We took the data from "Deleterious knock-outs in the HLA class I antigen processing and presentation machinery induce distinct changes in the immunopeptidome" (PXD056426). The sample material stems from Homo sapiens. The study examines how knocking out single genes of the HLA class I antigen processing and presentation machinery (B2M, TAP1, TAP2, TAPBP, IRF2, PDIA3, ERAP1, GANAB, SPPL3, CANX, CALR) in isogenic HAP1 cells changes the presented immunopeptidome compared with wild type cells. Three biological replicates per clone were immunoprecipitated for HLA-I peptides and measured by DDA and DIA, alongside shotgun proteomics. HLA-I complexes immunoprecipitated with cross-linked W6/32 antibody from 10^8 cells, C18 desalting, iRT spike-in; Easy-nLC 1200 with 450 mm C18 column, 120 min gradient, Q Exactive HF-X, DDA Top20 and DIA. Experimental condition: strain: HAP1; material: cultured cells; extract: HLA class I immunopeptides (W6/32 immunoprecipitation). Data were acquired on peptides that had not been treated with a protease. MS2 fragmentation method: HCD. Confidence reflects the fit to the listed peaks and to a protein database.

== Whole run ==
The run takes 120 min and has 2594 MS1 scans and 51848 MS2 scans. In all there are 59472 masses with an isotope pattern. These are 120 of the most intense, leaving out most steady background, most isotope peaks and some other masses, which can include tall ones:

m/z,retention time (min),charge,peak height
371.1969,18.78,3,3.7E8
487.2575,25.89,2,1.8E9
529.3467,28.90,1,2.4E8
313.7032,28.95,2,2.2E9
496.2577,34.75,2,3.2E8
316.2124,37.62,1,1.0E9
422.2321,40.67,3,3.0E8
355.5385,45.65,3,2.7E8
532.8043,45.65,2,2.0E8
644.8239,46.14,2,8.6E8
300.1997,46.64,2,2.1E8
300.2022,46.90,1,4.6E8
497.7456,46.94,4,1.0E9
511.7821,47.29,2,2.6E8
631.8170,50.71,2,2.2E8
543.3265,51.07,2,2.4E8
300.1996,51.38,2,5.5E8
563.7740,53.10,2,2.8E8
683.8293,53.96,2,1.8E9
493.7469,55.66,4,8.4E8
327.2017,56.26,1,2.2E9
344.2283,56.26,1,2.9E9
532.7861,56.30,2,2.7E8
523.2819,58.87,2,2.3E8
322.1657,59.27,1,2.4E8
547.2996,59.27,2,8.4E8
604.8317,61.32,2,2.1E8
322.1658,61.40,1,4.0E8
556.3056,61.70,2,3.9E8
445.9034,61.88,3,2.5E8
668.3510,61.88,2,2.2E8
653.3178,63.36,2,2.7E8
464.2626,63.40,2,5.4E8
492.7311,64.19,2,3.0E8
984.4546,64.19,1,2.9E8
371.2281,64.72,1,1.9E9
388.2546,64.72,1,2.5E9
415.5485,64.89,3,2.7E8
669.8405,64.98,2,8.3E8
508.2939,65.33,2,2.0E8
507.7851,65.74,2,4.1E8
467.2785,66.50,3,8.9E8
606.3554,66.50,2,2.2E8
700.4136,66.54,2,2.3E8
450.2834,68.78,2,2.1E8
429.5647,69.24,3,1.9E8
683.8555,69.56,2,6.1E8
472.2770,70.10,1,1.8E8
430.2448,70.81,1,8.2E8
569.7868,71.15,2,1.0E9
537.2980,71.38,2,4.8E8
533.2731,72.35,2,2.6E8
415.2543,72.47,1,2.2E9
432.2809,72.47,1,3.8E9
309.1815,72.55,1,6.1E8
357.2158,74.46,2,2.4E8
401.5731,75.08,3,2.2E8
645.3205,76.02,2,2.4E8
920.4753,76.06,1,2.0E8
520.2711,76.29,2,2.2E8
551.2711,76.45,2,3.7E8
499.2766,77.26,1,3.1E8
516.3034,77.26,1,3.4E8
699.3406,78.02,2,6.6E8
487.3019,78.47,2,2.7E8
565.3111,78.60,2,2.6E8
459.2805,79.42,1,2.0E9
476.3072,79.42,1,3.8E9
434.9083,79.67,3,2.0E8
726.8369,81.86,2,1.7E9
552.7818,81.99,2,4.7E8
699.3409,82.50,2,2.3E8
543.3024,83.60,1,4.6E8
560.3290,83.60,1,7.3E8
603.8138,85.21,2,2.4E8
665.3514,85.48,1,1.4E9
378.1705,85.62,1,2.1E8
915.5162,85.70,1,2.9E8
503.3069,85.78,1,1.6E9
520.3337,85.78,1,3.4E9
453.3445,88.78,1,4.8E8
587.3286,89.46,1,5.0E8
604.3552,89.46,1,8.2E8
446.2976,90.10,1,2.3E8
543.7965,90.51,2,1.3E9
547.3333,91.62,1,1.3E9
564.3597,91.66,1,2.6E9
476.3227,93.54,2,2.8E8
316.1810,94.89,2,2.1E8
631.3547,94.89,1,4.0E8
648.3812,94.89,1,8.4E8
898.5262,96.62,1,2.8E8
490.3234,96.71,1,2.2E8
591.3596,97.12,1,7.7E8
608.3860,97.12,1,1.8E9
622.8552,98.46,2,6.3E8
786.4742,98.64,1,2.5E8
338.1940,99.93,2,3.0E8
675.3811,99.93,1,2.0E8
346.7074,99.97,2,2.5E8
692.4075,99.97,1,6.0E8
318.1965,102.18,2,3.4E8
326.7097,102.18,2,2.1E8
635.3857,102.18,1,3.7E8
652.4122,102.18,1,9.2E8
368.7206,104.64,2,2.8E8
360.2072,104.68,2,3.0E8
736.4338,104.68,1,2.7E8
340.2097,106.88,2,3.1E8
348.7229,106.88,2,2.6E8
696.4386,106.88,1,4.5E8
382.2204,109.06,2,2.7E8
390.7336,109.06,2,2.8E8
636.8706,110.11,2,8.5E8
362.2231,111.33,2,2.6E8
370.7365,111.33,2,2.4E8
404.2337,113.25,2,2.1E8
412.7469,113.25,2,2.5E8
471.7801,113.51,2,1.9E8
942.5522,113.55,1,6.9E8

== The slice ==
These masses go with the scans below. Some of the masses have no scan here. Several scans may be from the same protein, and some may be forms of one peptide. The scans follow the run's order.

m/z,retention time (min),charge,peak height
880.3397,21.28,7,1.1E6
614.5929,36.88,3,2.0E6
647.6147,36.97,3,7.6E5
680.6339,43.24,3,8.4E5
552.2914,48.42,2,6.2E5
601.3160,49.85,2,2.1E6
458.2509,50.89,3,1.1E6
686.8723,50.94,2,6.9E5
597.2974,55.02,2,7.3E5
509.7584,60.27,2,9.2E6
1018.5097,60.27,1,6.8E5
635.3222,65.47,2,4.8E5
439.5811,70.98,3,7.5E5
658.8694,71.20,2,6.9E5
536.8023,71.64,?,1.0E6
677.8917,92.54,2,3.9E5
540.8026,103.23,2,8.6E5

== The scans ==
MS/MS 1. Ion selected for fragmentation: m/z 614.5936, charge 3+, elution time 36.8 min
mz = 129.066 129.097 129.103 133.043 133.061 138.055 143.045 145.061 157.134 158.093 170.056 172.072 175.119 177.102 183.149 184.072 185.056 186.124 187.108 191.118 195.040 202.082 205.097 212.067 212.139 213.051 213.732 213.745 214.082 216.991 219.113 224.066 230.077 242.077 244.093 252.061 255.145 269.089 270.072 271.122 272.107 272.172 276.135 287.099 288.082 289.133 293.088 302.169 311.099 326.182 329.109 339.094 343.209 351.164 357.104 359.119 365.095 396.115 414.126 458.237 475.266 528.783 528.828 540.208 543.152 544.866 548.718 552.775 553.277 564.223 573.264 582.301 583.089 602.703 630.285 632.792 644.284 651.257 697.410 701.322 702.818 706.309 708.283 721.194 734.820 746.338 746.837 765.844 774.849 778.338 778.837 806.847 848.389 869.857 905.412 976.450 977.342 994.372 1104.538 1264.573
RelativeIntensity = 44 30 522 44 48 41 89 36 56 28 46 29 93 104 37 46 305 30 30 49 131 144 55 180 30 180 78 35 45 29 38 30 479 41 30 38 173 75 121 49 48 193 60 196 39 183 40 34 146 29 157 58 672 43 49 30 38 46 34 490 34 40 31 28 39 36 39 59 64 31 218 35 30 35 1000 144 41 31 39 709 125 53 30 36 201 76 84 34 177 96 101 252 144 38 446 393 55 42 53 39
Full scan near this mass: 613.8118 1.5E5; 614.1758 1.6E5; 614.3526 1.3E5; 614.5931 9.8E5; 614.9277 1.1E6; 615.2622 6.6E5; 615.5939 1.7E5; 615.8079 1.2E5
Possible sequences:
#1 DNGSGM[+15.9949]CKAGGFGDDAPRA [weak, 50%]
#2 DNGSGM[+15.9949]CKAGFGGDDAPRA [very weak, 20%]
Labelled peaks, taking the likeliest candidate:
y7 701.32
y3 343.21
b2 230.08
y9 905.41
y17++ 806.85
y15++ 734.82
b3 287.10
b2-H2O 212.07
b2-NH3 213.05
y17-CH4SO++ 774.85
y13++ 632.79
y8 848.39
a2 202.08
y15-CH4SO++ 702.82
b3-NH3 270.07
y16++ M+1 778.84
y16++ 778.34
y16-CH4SO++ M+1 746.84
y16-CH4SO++ 746.34
b3-H2O 269.09
b11-NH3 977.34
y14++ 706.31
b4-NH3 357.10
y7++ 351.16
b11 994.37
internal GDD 288.08
y13 1264.57
b5-NH3 414.13
internal GDDA 359.12
y3-NH3 326.18

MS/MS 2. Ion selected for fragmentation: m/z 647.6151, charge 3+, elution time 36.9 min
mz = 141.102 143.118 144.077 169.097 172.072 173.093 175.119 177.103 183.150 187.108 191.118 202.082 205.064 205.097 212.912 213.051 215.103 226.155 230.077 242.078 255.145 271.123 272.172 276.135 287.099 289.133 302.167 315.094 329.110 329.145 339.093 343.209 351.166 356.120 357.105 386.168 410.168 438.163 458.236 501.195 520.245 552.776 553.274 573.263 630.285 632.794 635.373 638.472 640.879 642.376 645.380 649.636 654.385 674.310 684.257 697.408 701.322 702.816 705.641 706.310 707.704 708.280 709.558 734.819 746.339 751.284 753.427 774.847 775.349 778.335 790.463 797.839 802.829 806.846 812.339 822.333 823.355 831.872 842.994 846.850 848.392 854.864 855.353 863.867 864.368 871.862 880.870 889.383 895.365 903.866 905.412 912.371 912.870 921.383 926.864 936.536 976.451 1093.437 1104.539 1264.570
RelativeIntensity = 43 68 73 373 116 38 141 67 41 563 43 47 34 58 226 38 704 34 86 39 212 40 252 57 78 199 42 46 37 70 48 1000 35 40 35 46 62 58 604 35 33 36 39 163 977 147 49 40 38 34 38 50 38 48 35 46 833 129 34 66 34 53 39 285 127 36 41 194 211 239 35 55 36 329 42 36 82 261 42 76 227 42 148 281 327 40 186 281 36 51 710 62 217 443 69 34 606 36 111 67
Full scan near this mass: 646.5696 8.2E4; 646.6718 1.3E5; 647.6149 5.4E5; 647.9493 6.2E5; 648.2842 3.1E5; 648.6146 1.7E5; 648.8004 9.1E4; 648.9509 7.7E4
Possible sequences:
#1 VDNGSGM[+15.9949]CKAGFGGDDAPRA [moderate, 70%]
#2 VDNGSGM[+15.9949]CKAGGFGDDAPRA [very weak, 15%]
Labelled peaks, taking the likeliest candidate:
y3 343.21
y7 701.32
y9 905.41
b2 215.10
a2 187.11
y19++ 921.38
internal AP 169.10
y17++ 806.85
y18++ M+1 864.37
y15++ 734.82
y18++ 863.87
y19-CH4SO++ 889.38
y18-CH4SO++ 831.87
y16++ 778.34
y19-NH3++ 912.87
y17-CH4SO++ M+1 775.35
y17-CH4SO++ 774.85
y18-NH3++ 855.35
y13++ 632.79
y15-CH4SO++ 702.82
y16-CH4SO++ 746.34
internal NG 172.07
internal DN 230.08
internal DNG 287.10
internal NG-CO 144.08
b3 329.15
y13 1264.57
internal GF-CO 177.10
y14++ 706.31
y19-H2O++ 912.37
internal GF 205.10
internal AGF 276.14
y17-H2O++ 797.84
y14-CH4SO++ 674.31
internal GSG 202.08
b4 386.17
internal AP-CO 141.10
y18-H2O++ 854.86
y7++ 351.17
internal GM[+15.9949] 205.06

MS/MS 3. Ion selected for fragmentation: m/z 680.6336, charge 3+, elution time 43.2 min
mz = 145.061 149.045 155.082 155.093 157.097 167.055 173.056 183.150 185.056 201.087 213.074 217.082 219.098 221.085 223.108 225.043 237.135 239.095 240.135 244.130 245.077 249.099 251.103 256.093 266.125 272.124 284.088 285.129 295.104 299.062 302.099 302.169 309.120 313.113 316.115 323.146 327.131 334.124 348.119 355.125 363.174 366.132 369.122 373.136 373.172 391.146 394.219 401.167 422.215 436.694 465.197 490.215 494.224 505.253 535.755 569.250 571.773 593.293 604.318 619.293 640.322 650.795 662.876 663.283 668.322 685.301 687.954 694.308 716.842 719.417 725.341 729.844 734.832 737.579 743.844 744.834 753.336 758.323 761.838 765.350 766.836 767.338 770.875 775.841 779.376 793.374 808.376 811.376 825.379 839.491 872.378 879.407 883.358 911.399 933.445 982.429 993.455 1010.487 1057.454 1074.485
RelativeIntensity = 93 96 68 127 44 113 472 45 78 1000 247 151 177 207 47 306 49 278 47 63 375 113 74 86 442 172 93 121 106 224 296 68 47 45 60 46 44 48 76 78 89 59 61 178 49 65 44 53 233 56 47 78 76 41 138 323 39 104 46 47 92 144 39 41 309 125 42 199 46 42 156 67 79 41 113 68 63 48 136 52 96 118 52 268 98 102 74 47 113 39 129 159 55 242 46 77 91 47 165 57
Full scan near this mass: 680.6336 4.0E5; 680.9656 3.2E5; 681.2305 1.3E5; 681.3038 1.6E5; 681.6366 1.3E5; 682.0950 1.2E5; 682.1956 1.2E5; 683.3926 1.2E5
Possible sequences:
#1 HQGVM[+15.9949]VGMGQKDCYVGDEA [strong, 90%]
Labelled peaks:
y2-H2O 201.09
b2 266.13
b5 569.25
b6 668.32
internal GDE 302.10
b17++ 911.40
b4 422.22
y4-H2O 373.14
y2 219.10
internal VGD 272.12
b7 725.34
b13-H2O++ 685.30
b5++ 285.13
b2-NH3 249.10
internal GDE-H2O 284.09
a6 640.32
b7++ 363.17
y5 490.22
y4 391.15
y3-H2O 316.12
internal VGDE 401.17
y3 334.12
b6-CH4SO 604.32
b3 323.15
a4 394.22
b5-CH4SO 505.25

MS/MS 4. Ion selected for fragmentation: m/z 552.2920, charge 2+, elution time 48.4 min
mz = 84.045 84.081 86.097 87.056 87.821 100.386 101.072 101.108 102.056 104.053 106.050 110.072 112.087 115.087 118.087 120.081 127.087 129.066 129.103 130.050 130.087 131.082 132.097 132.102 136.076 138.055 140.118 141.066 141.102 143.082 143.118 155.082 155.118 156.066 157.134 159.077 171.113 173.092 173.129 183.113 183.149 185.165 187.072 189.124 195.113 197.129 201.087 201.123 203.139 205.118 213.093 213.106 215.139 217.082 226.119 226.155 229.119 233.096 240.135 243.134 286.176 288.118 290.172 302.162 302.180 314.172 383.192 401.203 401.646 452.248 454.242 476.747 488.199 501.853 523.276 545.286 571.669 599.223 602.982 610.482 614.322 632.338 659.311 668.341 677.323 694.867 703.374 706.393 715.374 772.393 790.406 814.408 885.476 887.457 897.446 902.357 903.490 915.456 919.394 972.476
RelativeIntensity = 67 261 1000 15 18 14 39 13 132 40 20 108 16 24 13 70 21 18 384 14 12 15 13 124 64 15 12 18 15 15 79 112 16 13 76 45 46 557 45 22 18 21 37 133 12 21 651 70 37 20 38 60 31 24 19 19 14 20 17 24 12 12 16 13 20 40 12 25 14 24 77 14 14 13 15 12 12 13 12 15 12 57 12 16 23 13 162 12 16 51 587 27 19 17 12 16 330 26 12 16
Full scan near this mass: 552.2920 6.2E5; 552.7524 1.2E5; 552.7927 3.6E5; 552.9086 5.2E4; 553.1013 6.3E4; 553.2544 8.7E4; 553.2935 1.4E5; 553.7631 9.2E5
Possible sequences:
#1 AEISAREGTGL [very strong, 99%]
Labelled peaks:
imm(L/I) 86.10
b2 201.09
y8 790.41
a2 173.09
y9 903.49
y7 703.37
y2 189.12
imm(E) 102.06
y1 132.10
internal IS 201.12
imm(E-H2O) 84.05
y6 632.34
y8-H2O 772.39
y2-H2O 171.11
internal SA 159.08
internal IS-CO 173.13
b3 314.17
internal EG 187.07
internal EI-CO 215.14
b8 814.41
b9 915.46
b4 401.20
y9++ 452.25
internal EI 243.13
internal IS-H2O 183.11
y9-H2O 885.48
internal SA-H2O 141.07
a9 887.46
y3 290.17
imm(R-NH3) 112.09
b10 972.48
internal SA-CO 131.08
a3 286.18
y6-H2O 614.32
b4-H2O 383.19
internal EGT 288.12
b9-H2O 897.45

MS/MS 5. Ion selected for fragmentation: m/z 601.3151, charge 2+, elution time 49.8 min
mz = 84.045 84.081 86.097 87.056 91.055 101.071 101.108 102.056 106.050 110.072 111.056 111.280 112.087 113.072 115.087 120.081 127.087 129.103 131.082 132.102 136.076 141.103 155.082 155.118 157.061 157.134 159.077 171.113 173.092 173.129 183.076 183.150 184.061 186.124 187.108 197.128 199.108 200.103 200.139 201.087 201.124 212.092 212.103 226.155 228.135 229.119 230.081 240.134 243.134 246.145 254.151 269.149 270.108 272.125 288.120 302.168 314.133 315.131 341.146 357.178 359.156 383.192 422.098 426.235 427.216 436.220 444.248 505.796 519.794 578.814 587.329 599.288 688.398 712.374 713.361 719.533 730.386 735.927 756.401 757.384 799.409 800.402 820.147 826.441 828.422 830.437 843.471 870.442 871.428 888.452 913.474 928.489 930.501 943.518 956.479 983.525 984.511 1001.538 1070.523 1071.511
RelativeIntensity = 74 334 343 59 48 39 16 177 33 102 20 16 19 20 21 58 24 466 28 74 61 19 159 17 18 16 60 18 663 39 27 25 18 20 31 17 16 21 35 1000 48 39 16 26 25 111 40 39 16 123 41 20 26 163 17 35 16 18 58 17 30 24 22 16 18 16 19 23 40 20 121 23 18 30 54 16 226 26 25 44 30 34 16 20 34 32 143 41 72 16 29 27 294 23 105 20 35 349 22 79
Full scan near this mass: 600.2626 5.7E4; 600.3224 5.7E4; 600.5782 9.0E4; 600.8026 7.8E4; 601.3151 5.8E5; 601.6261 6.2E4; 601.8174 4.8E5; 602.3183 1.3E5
Possible sequences:
#1 AEASLERAQNL [very strong, 99%]
Labelled peaks:
b2 201.09
a2 173.09
y9 1001.54
imm(L/I) 86.10
y8 930.50
y6 730.39
imm(E) 102.06
b3 272.13
y7 843.47
y2 246.15
y2-NH3 229.12
b9 956.48
y1 132.10
imm(E-H2O) 84.05
internal AS 159.08
imm(N) 87.06
b4-H2O 341.15
y6-NH3 713.36
internal SL 201.12
b7 757.38
internal SL-CO 173.13
imm(Q) 101.07
y9-NH3 984.51
b8 828.42
y6-H2O 712.37
b4 359.16
y8-NH3 913.47
internal AS-CO 131.08
a9 928.49
b2-H2O 183.08
internal EAS-H2O 270.11
y2-H2O 228.14
b10 1070.52
internal AQ 200.10
y7-NH3 826.44
y9-H2O 983.53
imm(R-NH3) 112.09
y3-NH3 357.18
internal EAS 288.12
internal LE 243.13

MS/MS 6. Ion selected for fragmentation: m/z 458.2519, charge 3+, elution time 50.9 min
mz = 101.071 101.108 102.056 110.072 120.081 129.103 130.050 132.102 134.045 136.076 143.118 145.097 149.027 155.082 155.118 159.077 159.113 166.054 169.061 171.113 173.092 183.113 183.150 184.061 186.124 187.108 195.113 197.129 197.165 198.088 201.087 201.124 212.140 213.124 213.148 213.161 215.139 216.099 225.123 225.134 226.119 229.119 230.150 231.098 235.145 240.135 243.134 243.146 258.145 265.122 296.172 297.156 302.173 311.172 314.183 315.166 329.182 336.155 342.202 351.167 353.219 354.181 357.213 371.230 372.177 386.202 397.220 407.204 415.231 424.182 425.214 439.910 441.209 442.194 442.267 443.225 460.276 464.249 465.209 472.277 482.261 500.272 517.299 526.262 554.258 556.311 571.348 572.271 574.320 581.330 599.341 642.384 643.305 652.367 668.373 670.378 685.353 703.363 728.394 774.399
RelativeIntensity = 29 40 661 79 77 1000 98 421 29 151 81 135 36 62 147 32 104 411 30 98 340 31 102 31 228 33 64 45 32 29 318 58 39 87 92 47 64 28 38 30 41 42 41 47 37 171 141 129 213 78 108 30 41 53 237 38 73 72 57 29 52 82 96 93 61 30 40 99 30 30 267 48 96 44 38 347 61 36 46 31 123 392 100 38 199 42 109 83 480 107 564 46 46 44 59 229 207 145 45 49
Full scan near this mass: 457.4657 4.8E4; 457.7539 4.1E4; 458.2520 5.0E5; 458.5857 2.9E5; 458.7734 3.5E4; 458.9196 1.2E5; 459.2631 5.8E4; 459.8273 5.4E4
Possible sequences:
#1 KELEVAEGGKAEL [very strong, 99%]
Labelled peaks:
imm(E) 102.06
b5 599.34
y6 574.32
y1 132.10
b4 500.27
internal GGKA 314.18
b6 670.38
b2 258.15
y7-H2O 685.35
b2-H2O 240.14
y7 703.36
y2-H2O 243.13
internal GGK 243.15
b4-H2O 482.26
a5 571.35
b5-H2O 581.33
y5 517.30
b3 371.23
internal KAE 329.18
y4 460.28
internal ELE 372.18
internal LEV 342.20
internal KAE-H2O 311.17
b3-H2O 353.22
y8 774.40
a6 642.38
b6-H2O 652.37
y6-H2O 556.31
a2 230.15
a1 101.11
y4-H2O 442.27
a4 472.28
internal GKAE 386.20

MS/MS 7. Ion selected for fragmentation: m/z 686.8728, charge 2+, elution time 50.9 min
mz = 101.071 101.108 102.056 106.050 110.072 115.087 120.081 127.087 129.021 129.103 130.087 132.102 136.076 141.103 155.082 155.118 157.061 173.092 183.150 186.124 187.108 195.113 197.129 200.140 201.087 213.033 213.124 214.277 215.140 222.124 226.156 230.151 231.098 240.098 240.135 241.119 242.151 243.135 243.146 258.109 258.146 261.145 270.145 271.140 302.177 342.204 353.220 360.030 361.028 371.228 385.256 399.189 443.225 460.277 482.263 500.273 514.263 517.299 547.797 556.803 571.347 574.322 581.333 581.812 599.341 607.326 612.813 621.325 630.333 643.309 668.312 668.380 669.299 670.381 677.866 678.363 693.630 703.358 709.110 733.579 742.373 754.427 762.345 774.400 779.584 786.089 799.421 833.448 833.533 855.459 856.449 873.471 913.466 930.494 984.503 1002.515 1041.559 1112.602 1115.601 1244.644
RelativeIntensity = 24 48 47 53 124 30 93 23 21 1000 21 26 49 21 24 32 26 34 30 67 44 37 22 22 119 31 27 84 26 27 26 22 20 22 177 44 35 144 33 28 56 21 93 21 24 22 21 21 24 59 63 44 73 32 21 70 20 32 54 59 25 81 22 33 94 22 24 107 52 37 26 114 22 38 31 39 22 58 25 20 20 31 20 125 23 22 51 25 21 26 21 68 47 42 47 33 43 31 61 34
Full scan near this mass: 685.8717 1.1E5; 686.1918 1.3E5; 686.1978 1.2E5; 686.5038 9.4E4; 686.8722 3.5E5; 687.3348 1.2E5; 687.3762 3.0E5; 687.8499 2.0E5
The same neutral mass as scan 6, in a different charge state and at about the same time. Recurring here: that scan's b5, b6, y1, y4, y5, y6, y7 and y8.
Possible sequences:
#1 KELEVAEGGKAEL [very strong, 99%]
Labelled peaks:
b2-H2O 240.14
y2-H2O 243.14
y8 774.40
b12++ 621.33
b5 599.34
y6 574.32
b4 500.27
y9 873.47
y11 1115.60
b3 371.23
b11++ 556.80
y7 703.36
b2 258.15
b11-H2O++ 547.80
b7 799.42
a1 101.11
b9 913.47
y10-H2O 984.50
imm(E) 102.06
b2-NH3 241.12
b10 1041.56
parent-NH3++ 678.36
b6 670.38
y12 1244.64
internal GGK 243.15
y10 1002.52
y4 460.28
y5 517.30
parent-H2O++ 677.87
b11 1112.60
internal AEG 258.11
y9-H2O 855.46
y1 132.10
a5 571.35
b12-NH3++ 612.81
internal LEV 342.20
a2 230.15
internal AEG-H2O 240.10
b5-H2O 581.33
b3-H2O 353.22
y2 261.15
b8 856.45
b4-H2O 482.26

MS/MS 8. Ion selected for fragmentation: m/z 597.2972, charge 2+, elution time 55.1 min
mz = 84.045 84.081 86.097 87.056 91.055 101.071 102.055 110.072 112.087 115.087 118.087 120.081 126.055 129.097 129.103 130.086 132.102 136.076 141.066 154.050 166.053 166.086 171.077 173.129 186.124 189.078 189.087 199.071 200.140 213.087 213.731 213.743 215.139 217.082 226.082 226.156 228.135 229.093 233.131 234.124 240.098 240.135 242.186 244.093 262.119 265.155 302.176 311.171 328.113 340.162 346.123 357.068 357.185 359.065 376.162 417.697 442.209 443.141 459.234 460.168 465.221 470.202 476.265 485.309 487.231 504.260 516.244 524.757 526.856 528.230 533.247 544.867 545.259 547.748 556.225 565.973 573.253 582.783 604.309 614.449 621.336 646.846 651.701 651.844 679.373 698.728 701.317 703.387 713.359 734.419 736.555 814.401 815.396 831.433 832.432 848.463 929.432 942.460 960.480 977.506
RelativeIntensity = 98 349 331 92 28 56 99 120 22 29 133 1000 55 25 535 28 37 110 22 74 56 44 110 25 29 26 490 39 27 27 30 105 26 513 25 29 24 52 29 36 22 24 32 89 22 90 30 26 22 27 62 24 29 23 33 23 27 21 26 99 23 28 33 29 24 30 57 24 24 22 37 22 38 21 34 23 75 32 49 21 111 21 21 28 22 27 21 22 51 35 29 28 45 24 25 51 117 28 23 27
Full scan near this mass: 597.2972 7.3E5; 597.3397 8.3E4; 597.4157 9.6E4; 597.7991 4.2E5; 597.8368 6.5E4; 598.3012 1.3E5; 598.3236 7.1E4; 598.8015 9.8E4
Possible sequences:
#1 SEENIKNNFV [very strong, 99%]
Labelled peaks:
imm(F) 120.08
b2 217.08
a2 189.09
imm(K-NH3) 84.08
imm(L/I) 86.10
y1 118.09
b8 929.43
y5 621.34
imm(E) 102.06
b4 460.17
imm(E-H2O) 84.05
imm(N) 87.06
y2 265.16
internal EN 244.09
b5 573.25
b3 346.12
internal NN 229.09
y7 848.46
y5-NH3 604.31
b7 815.40
b2-H2O 199.07
y9-NH3++ 545.26
internal NF-CO 234.12
y6 734.42
b5-NH3 556.23
internal NNF 376.16
internal IK 242.19
internal KNNF 504.26
internal NI-CO 200.14
y8 977.51
y5++ 311.17
internal EN-H2O 226.08
y7-NH3 M+1 832.43
y7-NH3 831.43
internal NI 228.14
y8-NH3 960.48
b8++ 465.22
internal NF 262.12
b3-H2O 328.11
b4-NH3 443.14

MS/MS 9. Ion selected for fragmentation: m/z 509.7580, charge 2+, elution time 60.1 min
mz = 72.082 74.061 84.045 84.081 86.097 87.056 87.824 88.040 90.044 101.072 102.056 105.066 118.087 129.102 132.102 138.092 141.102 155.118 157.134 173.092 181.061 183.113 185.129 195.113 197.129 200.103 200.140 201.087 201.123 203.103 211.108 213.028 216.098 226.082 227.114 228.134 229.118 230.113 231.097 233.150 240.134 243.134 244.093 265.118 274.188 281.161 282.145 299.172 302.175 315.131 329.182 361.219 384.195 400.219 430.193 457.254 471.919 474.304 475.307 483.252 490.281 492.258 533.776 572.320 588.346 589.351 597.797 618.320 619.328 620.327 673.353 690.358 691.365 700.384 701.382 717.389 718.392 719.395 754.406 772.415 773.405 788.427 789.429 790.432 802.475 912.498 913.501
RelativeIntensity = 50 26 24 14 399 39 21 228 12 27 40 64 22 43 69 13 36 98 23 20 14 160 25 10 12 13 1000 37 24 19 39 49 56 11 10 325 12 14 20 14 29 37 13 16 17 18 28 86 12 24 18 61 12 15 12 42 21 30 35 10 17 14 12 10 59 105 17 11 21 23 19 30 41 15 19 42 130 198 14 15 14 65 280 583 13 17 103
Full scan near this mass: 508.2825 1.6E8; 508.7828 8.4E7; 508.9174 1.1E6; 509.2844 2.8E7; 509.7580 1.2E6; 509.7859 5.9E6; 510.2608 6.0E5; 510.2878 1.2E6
Possible sequences:
#1 TEAQVTQEL [strong, 90%]
Labelled peaks:
imm(L/I) 86.10
y1 132.10
imm(V) 72.08
imm(E) 102.06
y2-H2O 243.13
imm(Q) 101.07
a1 74.06
imm(E-H2O) 84.05
b2 231.10
a2 203.10
b4 430.19
Probable second peptide in the scan: NLAENISRV (2+, m/z 508.28): y1 118.09, b2 228.13, y2 274.19, b3 299.17, y3 361.22, y4 474.30, y5 588.35, y6 717.39, y7 788.43

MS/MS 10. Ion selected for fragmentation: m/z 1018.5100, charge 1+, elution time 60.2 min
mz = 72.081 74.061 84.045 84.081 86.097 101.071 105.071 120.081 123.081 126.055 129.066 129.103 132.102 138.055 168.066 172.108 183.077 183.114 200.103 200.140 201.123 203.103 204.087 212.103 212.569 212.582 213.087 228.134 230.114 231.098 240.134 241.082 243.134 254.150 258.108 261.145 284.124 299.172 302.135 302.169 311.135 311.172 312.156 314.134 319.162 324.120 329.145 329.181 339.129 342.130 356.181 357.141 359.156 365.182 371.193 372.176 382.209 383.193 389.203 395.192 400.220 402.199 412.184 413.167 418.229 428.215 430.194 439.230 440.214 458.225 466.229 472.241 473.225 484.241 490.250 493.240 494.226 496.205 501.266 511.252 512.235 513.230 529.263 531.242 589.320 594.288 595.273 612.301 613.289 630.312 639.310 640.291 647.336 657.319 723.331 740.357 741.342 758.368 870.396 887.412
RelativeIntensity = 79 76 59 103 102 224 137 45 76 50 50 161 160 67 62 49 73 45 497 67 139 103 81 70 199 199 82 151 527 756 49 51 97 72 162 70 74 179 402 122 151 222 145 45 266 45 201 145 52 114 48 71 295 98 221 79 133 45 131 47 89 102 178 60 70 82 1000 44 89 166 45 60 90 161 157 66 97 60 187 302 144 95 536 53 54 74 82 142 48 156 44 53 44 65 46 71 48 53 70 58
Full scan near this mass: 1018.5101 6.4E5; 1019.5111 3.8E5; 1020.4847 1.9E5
The same neutral mass as scan 9, at another charge and at about the same time. Recurring here: scan 9's b2, b4 and y1.
Possible sequences:
#1 TEAQVTQEL [very strong, 99%]
Labelled peaks:
b4 430.19
b2 231.10
b5 529.26
b3 302.14
b5-H2O 511.25
internal TQE 359.16
imm(Q) 101.07
internal QVT-H2O 311.17
y3-H2O 371.19
internal EAQ 329.15
a5 501.27
internal AQV 299.17
b4-H2O 412.18
internal VTQE 458.23
y1 132.10
y4 490.25
b6 630.31
internal EAQ-H2O 311.14
internal QVT 329.18
b5-NH3 512.24
b6-H2O 612.30
y3 389.20
a2 203.10
imm(L/I) 86.10
a4 402.20
y2-H2O 243.13
y4-NH3 473.23
internal AQVT 400.22
internal EAQV 428.22
imm(V) 72.08
a1 74.06
b7-H2O 740.36
y2 261.15
b4-NH3 413.17
y4-H2O 472.24
imm(E-H2O) 84.05
b8 887.41
y5 589.32
b7 758.37
b7-NH3 741.34
b6-NH3 613.29

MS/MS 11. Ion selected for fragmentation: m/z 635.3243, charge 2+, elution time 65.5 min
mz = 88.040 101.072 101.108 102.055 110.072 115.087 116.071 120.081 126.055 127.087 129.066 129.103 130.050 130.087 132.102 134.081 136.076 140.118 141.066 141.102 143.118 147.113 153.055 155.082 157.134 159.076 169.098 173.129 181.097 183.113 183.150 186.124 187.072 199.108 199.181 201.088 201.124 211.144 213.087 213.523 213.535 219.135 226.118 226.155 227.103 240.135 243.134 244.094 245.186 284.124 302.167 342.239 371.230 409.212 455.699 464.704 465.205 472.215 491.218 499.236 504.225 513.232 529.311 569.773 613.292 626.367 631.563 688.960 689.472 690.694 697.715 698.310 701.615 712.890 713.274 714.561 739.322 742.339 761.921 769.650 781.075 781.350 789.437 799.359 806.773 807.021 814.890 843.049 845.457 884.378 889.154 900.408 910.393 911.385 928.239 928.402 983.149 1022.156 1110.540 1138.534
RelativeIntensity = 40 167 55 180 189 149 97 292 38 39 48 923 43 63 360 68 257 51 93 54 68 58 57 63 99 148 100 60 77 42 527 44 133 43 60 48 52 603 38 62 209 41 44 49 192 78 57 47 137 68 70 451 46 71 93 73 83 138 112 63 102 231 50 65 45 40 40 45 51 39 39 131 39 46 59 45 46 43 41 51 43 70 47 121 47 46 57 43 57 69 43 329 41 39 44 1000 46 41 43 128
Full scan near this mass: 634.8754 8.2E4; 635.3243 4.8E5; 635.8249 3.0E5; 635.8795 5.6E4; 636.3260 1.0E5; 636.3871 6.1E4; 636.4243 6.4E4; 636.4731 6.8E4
Possible sequences:
#1 GEERPETEPLL [very strong, 98%]
Labelled peaks:
b8 928.40
y3 342.24
y1 132.10
a8 900.41
b9++ 513.23
imm(E) 102.06
a2 159.08
b4 472.22
y2 245.19
b2 187.07
b6 698.31
b10 1138.53
b7 799.36
b9-H2O++ 504.23
b8-H2O++ 455.70
b8++ M+1 465.21
b8++ 464.70
b7-H2O 781.35
b10++ 569.77
a10 1110.54
b8-H2O 910.39

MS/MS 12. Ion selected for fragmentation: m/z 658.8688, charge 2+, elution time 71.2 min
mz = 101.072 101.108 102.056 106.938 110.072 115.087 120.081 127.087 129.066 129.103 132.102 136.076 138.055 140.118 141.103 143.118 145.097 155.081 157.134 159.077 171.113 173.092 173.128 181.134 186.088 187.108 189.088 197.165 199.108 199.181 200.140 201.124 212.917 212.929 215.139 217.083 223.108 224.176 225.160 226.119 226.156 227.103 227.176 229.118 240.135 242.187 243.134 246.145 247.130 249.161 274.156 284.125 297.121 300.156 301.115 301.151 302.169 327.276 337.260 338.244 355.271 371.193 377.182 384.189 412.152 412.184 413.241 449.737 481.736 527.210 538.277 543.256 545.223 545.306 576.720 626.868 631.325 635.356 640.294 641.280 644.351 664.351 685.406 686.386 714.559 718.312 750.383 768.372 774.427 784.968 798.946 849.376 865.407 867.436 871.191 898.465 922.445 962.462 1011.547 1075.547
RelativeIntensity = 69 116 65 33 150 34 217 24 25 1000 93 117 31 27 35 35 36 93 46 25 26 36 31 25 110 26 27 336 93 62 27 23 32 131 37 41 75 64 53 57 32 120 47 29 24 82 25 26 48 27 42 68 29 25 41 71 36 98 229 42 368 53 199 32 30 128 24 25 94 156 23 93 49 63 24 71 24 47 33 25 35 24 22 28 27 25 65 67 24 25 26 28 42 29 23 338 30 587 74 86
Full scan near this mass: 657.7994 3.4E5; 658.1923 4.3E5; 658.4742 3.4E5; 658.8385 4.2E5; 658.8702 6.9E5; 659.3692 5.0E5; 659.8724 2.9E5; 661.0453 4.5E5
Possible sequences:
#1 KLIPDDVM[Oxidation]TRL [very strong, 99%]
Labelled peaks:
y8 962.46
b3 355.27
y8-CH4SO 898.47
b3-H2O 337.26
a1 101.11
a3 327.28
y8++ 481.74
y1 132.10
y9 1075.55
b2 242.19
y9-CH4SO 1011.55
parent-CH4SO++ 626.87
y6 750.38
b2-H2O 224.18
b2-NH3 225.16
y5 635.36
y7 865.41
b3-NH3 338.24
y6-CH4SO 686.39
y8-CH4SO++ 449.74
y9++ 538.28

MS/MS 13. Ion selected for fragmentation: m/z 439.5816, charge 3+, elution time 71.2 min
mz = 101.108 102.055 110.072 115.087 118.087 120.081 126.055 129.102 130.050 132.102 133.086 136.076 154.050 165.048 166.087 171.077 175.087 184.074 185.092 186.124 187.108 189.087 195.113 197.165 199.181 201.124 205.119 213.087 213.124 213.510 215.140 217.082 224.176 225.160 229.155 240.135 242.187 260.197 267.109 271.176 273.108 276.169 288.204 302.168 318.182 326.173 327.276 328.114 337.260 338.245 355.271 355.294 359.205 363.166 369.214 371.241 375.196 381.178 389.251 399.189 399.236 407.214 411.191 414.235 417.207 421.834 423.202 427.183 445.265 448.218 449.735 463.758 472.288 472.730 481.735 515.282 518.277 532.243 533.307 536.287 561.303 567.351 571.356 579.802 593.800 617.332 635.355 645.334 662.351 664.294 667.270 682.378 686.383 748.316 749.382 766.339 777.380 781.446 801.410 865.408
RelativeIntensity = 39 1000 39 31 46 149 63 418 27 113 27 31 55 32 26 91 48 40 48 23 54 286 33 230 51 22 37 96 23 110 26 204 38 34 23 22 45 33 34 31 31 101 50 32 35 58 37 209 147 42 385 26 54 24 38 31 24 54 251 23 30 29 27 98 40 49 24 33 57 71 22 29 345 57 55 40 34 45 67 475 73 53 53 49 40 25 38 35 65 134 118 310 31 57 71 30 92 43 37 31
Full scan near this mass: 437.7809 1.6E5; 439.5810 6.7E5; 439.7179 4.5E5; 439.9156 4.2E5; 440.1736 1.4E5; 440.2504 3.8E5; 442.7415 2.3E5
Same neutral mass as scan 12, at another charge and at about the same time. Shared peaks include that scan's b2, b3, y1, y5, y7 and y8++.
Possible sequences:
#1 KLIPDDVM[Oxidation]TRL [very strong, 99%]
Labelled peaks:
y4 536.29
b3 355.27
y4-CH4SO 472.29
b6 682.38
y3 389.25
internal PDD 328.11
b3-H2O 337.26
y1 132.10
internal IPD 326.17
y8-H2O++ 472.73
y8++ 481.74
y5-CH4SO 571.36
b5 567.35
y2 288.20
b2 242.19
b7 781.45
b3-NH3 338.25
a1 101.11
b2-H2O 224.18
y5 635.36
a3 327.28
y7-CH4SO 801.41
y5++ 318.18
b2-NH3 225.16
y4-H2O 518.28
internal PDDV 427.18
y3-H2O 371.24
y6-CH4SO 686.38
y7 865.41
y2-NH3 271.18
y3-H2O++ 186.12
y8-CH4SO++ 449.74

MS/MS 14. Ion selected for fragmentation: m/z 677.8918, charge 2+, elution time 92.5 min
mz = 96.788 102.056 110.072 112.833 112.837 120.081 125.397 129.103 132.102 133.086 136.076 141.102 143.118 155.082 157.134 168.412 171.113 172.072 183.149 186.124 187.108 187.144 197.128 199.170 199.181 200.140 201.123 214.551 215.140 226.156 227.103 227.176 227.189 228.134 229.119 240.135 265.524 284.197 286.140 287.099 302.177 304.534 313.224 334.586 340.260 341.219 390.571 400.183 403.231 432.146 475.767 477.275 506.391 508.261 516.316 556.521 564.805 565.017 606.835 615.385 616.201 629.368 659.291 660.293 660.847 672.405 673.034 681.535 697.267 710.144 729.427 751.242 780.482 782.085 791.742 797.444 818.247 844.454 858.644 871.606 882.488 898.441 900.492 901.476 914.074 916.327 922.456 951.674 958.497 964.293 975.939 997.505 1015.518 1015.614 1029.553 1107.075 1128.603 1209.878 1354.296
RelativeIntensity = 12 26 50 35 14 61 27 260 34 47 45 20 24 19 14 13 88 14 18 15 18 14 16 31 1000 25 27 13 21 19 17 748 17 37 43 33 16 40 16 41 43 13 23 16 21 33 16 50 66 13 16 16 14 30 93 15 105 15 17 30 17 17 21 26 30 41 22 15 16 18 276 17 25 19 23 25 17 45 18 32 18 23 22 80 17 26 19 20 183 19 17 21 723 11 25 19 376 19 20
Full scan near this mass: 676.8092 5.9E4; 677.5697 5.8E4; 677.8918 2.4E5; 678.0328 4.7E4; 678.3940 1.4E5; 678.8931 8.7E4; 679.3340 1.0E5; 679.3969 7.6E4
Possible sequences:
#1 LIIGGGDGGVLREV [very strong, 99%]
Labelled peaks:
a2 199.18
b2 227.18
y11 1015.52
y12 1128.60
y7 729.43
y10 958.50
y12++ 564.81
y4 516.32
internal IG 171.11
y9 901.48
y3 403.23
y8 844.45
y2-H2O 229.12
y6 672.41
internal GGGD 287.10
internal IIG 284.20
internal IGG 228.13
internal IIGG 341.22
y5 615.39
y11++ 508.26
imm(E) 102.06
internal IG-CO 143.12
b3 340.26
y11-H2O 997.51
internal GGG 172.07

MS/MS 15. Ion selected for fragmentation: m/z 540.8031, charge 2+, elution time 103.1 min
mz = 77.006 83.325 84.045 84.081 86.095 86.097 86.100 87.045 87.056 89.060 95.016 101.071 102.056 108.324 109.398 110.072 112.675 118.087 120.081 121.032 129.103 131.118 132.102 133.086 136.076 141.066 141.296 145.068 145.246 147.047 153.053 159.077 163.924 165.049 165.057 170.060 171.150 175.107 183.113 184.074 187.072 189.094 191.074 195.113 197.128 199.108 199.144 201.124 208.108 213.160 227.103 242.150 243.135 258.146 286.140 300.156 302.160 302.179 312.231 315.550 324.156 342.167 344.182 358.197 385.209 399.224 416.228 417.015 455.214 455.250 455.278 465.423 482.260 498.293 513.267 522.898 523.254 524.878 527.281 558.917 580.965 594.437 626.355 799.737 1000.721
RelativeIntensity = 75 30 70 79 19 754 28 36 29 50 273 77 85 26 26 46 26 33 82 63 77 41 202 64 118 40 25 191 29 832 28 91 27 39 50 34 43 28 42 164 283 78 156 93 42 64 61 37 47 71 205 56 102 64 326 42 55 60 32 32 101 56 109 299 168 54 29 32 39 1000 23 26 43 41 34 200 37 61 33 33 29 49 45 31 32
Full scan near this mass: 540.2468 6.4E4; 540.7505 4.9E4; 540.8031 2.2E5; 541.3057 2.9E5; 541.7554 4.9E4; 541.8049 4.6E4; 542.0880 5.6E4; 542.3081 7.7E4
Possible sequences:
#1 GEVVLQPPEL [very strong, 99%]
Labelled peaks:
y4 455.25
imm(L/I) 86.10
b3 286.14
y3 358.20
b2 187.07
y1 132.10
b4 385.21
y2-H2O 243.14
internal PPE 324.16
a2 159.08
imm(E) 102.06
imm(Q) 101.07
imm(E-H2O) 84.05
a3 258.15
b6 626.36
b5 498.29
internal VVL 312.23

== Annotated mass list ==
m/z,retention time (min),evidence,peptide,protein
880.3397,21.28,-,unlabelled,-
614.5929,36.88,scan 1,DNGSGM[+15.9949]CKAGGFGDDAPRA (uncertain),-
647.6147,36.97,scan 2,VDNGSGM[+15.9949]CKAGFGGDDAPRA (uncertain),"ACTBL2, if the peptide is right"
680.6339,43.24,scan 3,HQGVM[+15.9949]VGMGQKDCYVGDEA,ACTBL2
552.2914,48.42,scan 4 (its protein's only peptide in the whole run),AEISAREGTGL,ARL16 (rests on one peptide)
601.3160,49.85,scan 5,AEASLERAQNL,SAE1
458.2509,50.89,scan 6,KELEVAEGGKAEL,CDC37
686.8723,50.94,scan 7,KELEVAEGGKAEL,CDC37
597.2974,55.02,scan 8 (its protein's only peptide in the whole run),SEENIKNNFV,AP2M1 (rests on one peptide)
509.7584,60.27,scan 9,TEAQVTQEL,TUT1
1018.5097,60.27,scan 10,TEAQVTQEL,TUT1
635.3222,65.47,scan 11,GEERPETEPLL,TUT1
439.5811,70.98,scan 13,KLIPDDVM[Oxidation]TRL,AK3
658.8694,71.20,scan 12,KLIPDDVM[Oxidation]TRL,AK3
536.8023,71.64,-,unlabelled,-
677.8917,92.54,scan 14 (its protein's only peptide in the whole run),LIIGGGDGGVLREV,SRM (rests on one peptide)
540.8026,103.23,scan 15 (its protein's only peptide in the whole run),GEVVLQPPEL,CCDC137 (rests on one peptide)

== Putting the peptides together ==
- Scans 9, 10 and 11: 2 peptides of Speckle targeted PIP5K1A-regulated poly(A) polymerase (TUT1, Q9H6E5). These scans cover residues 806-814 and 820-830 of its 874 residues.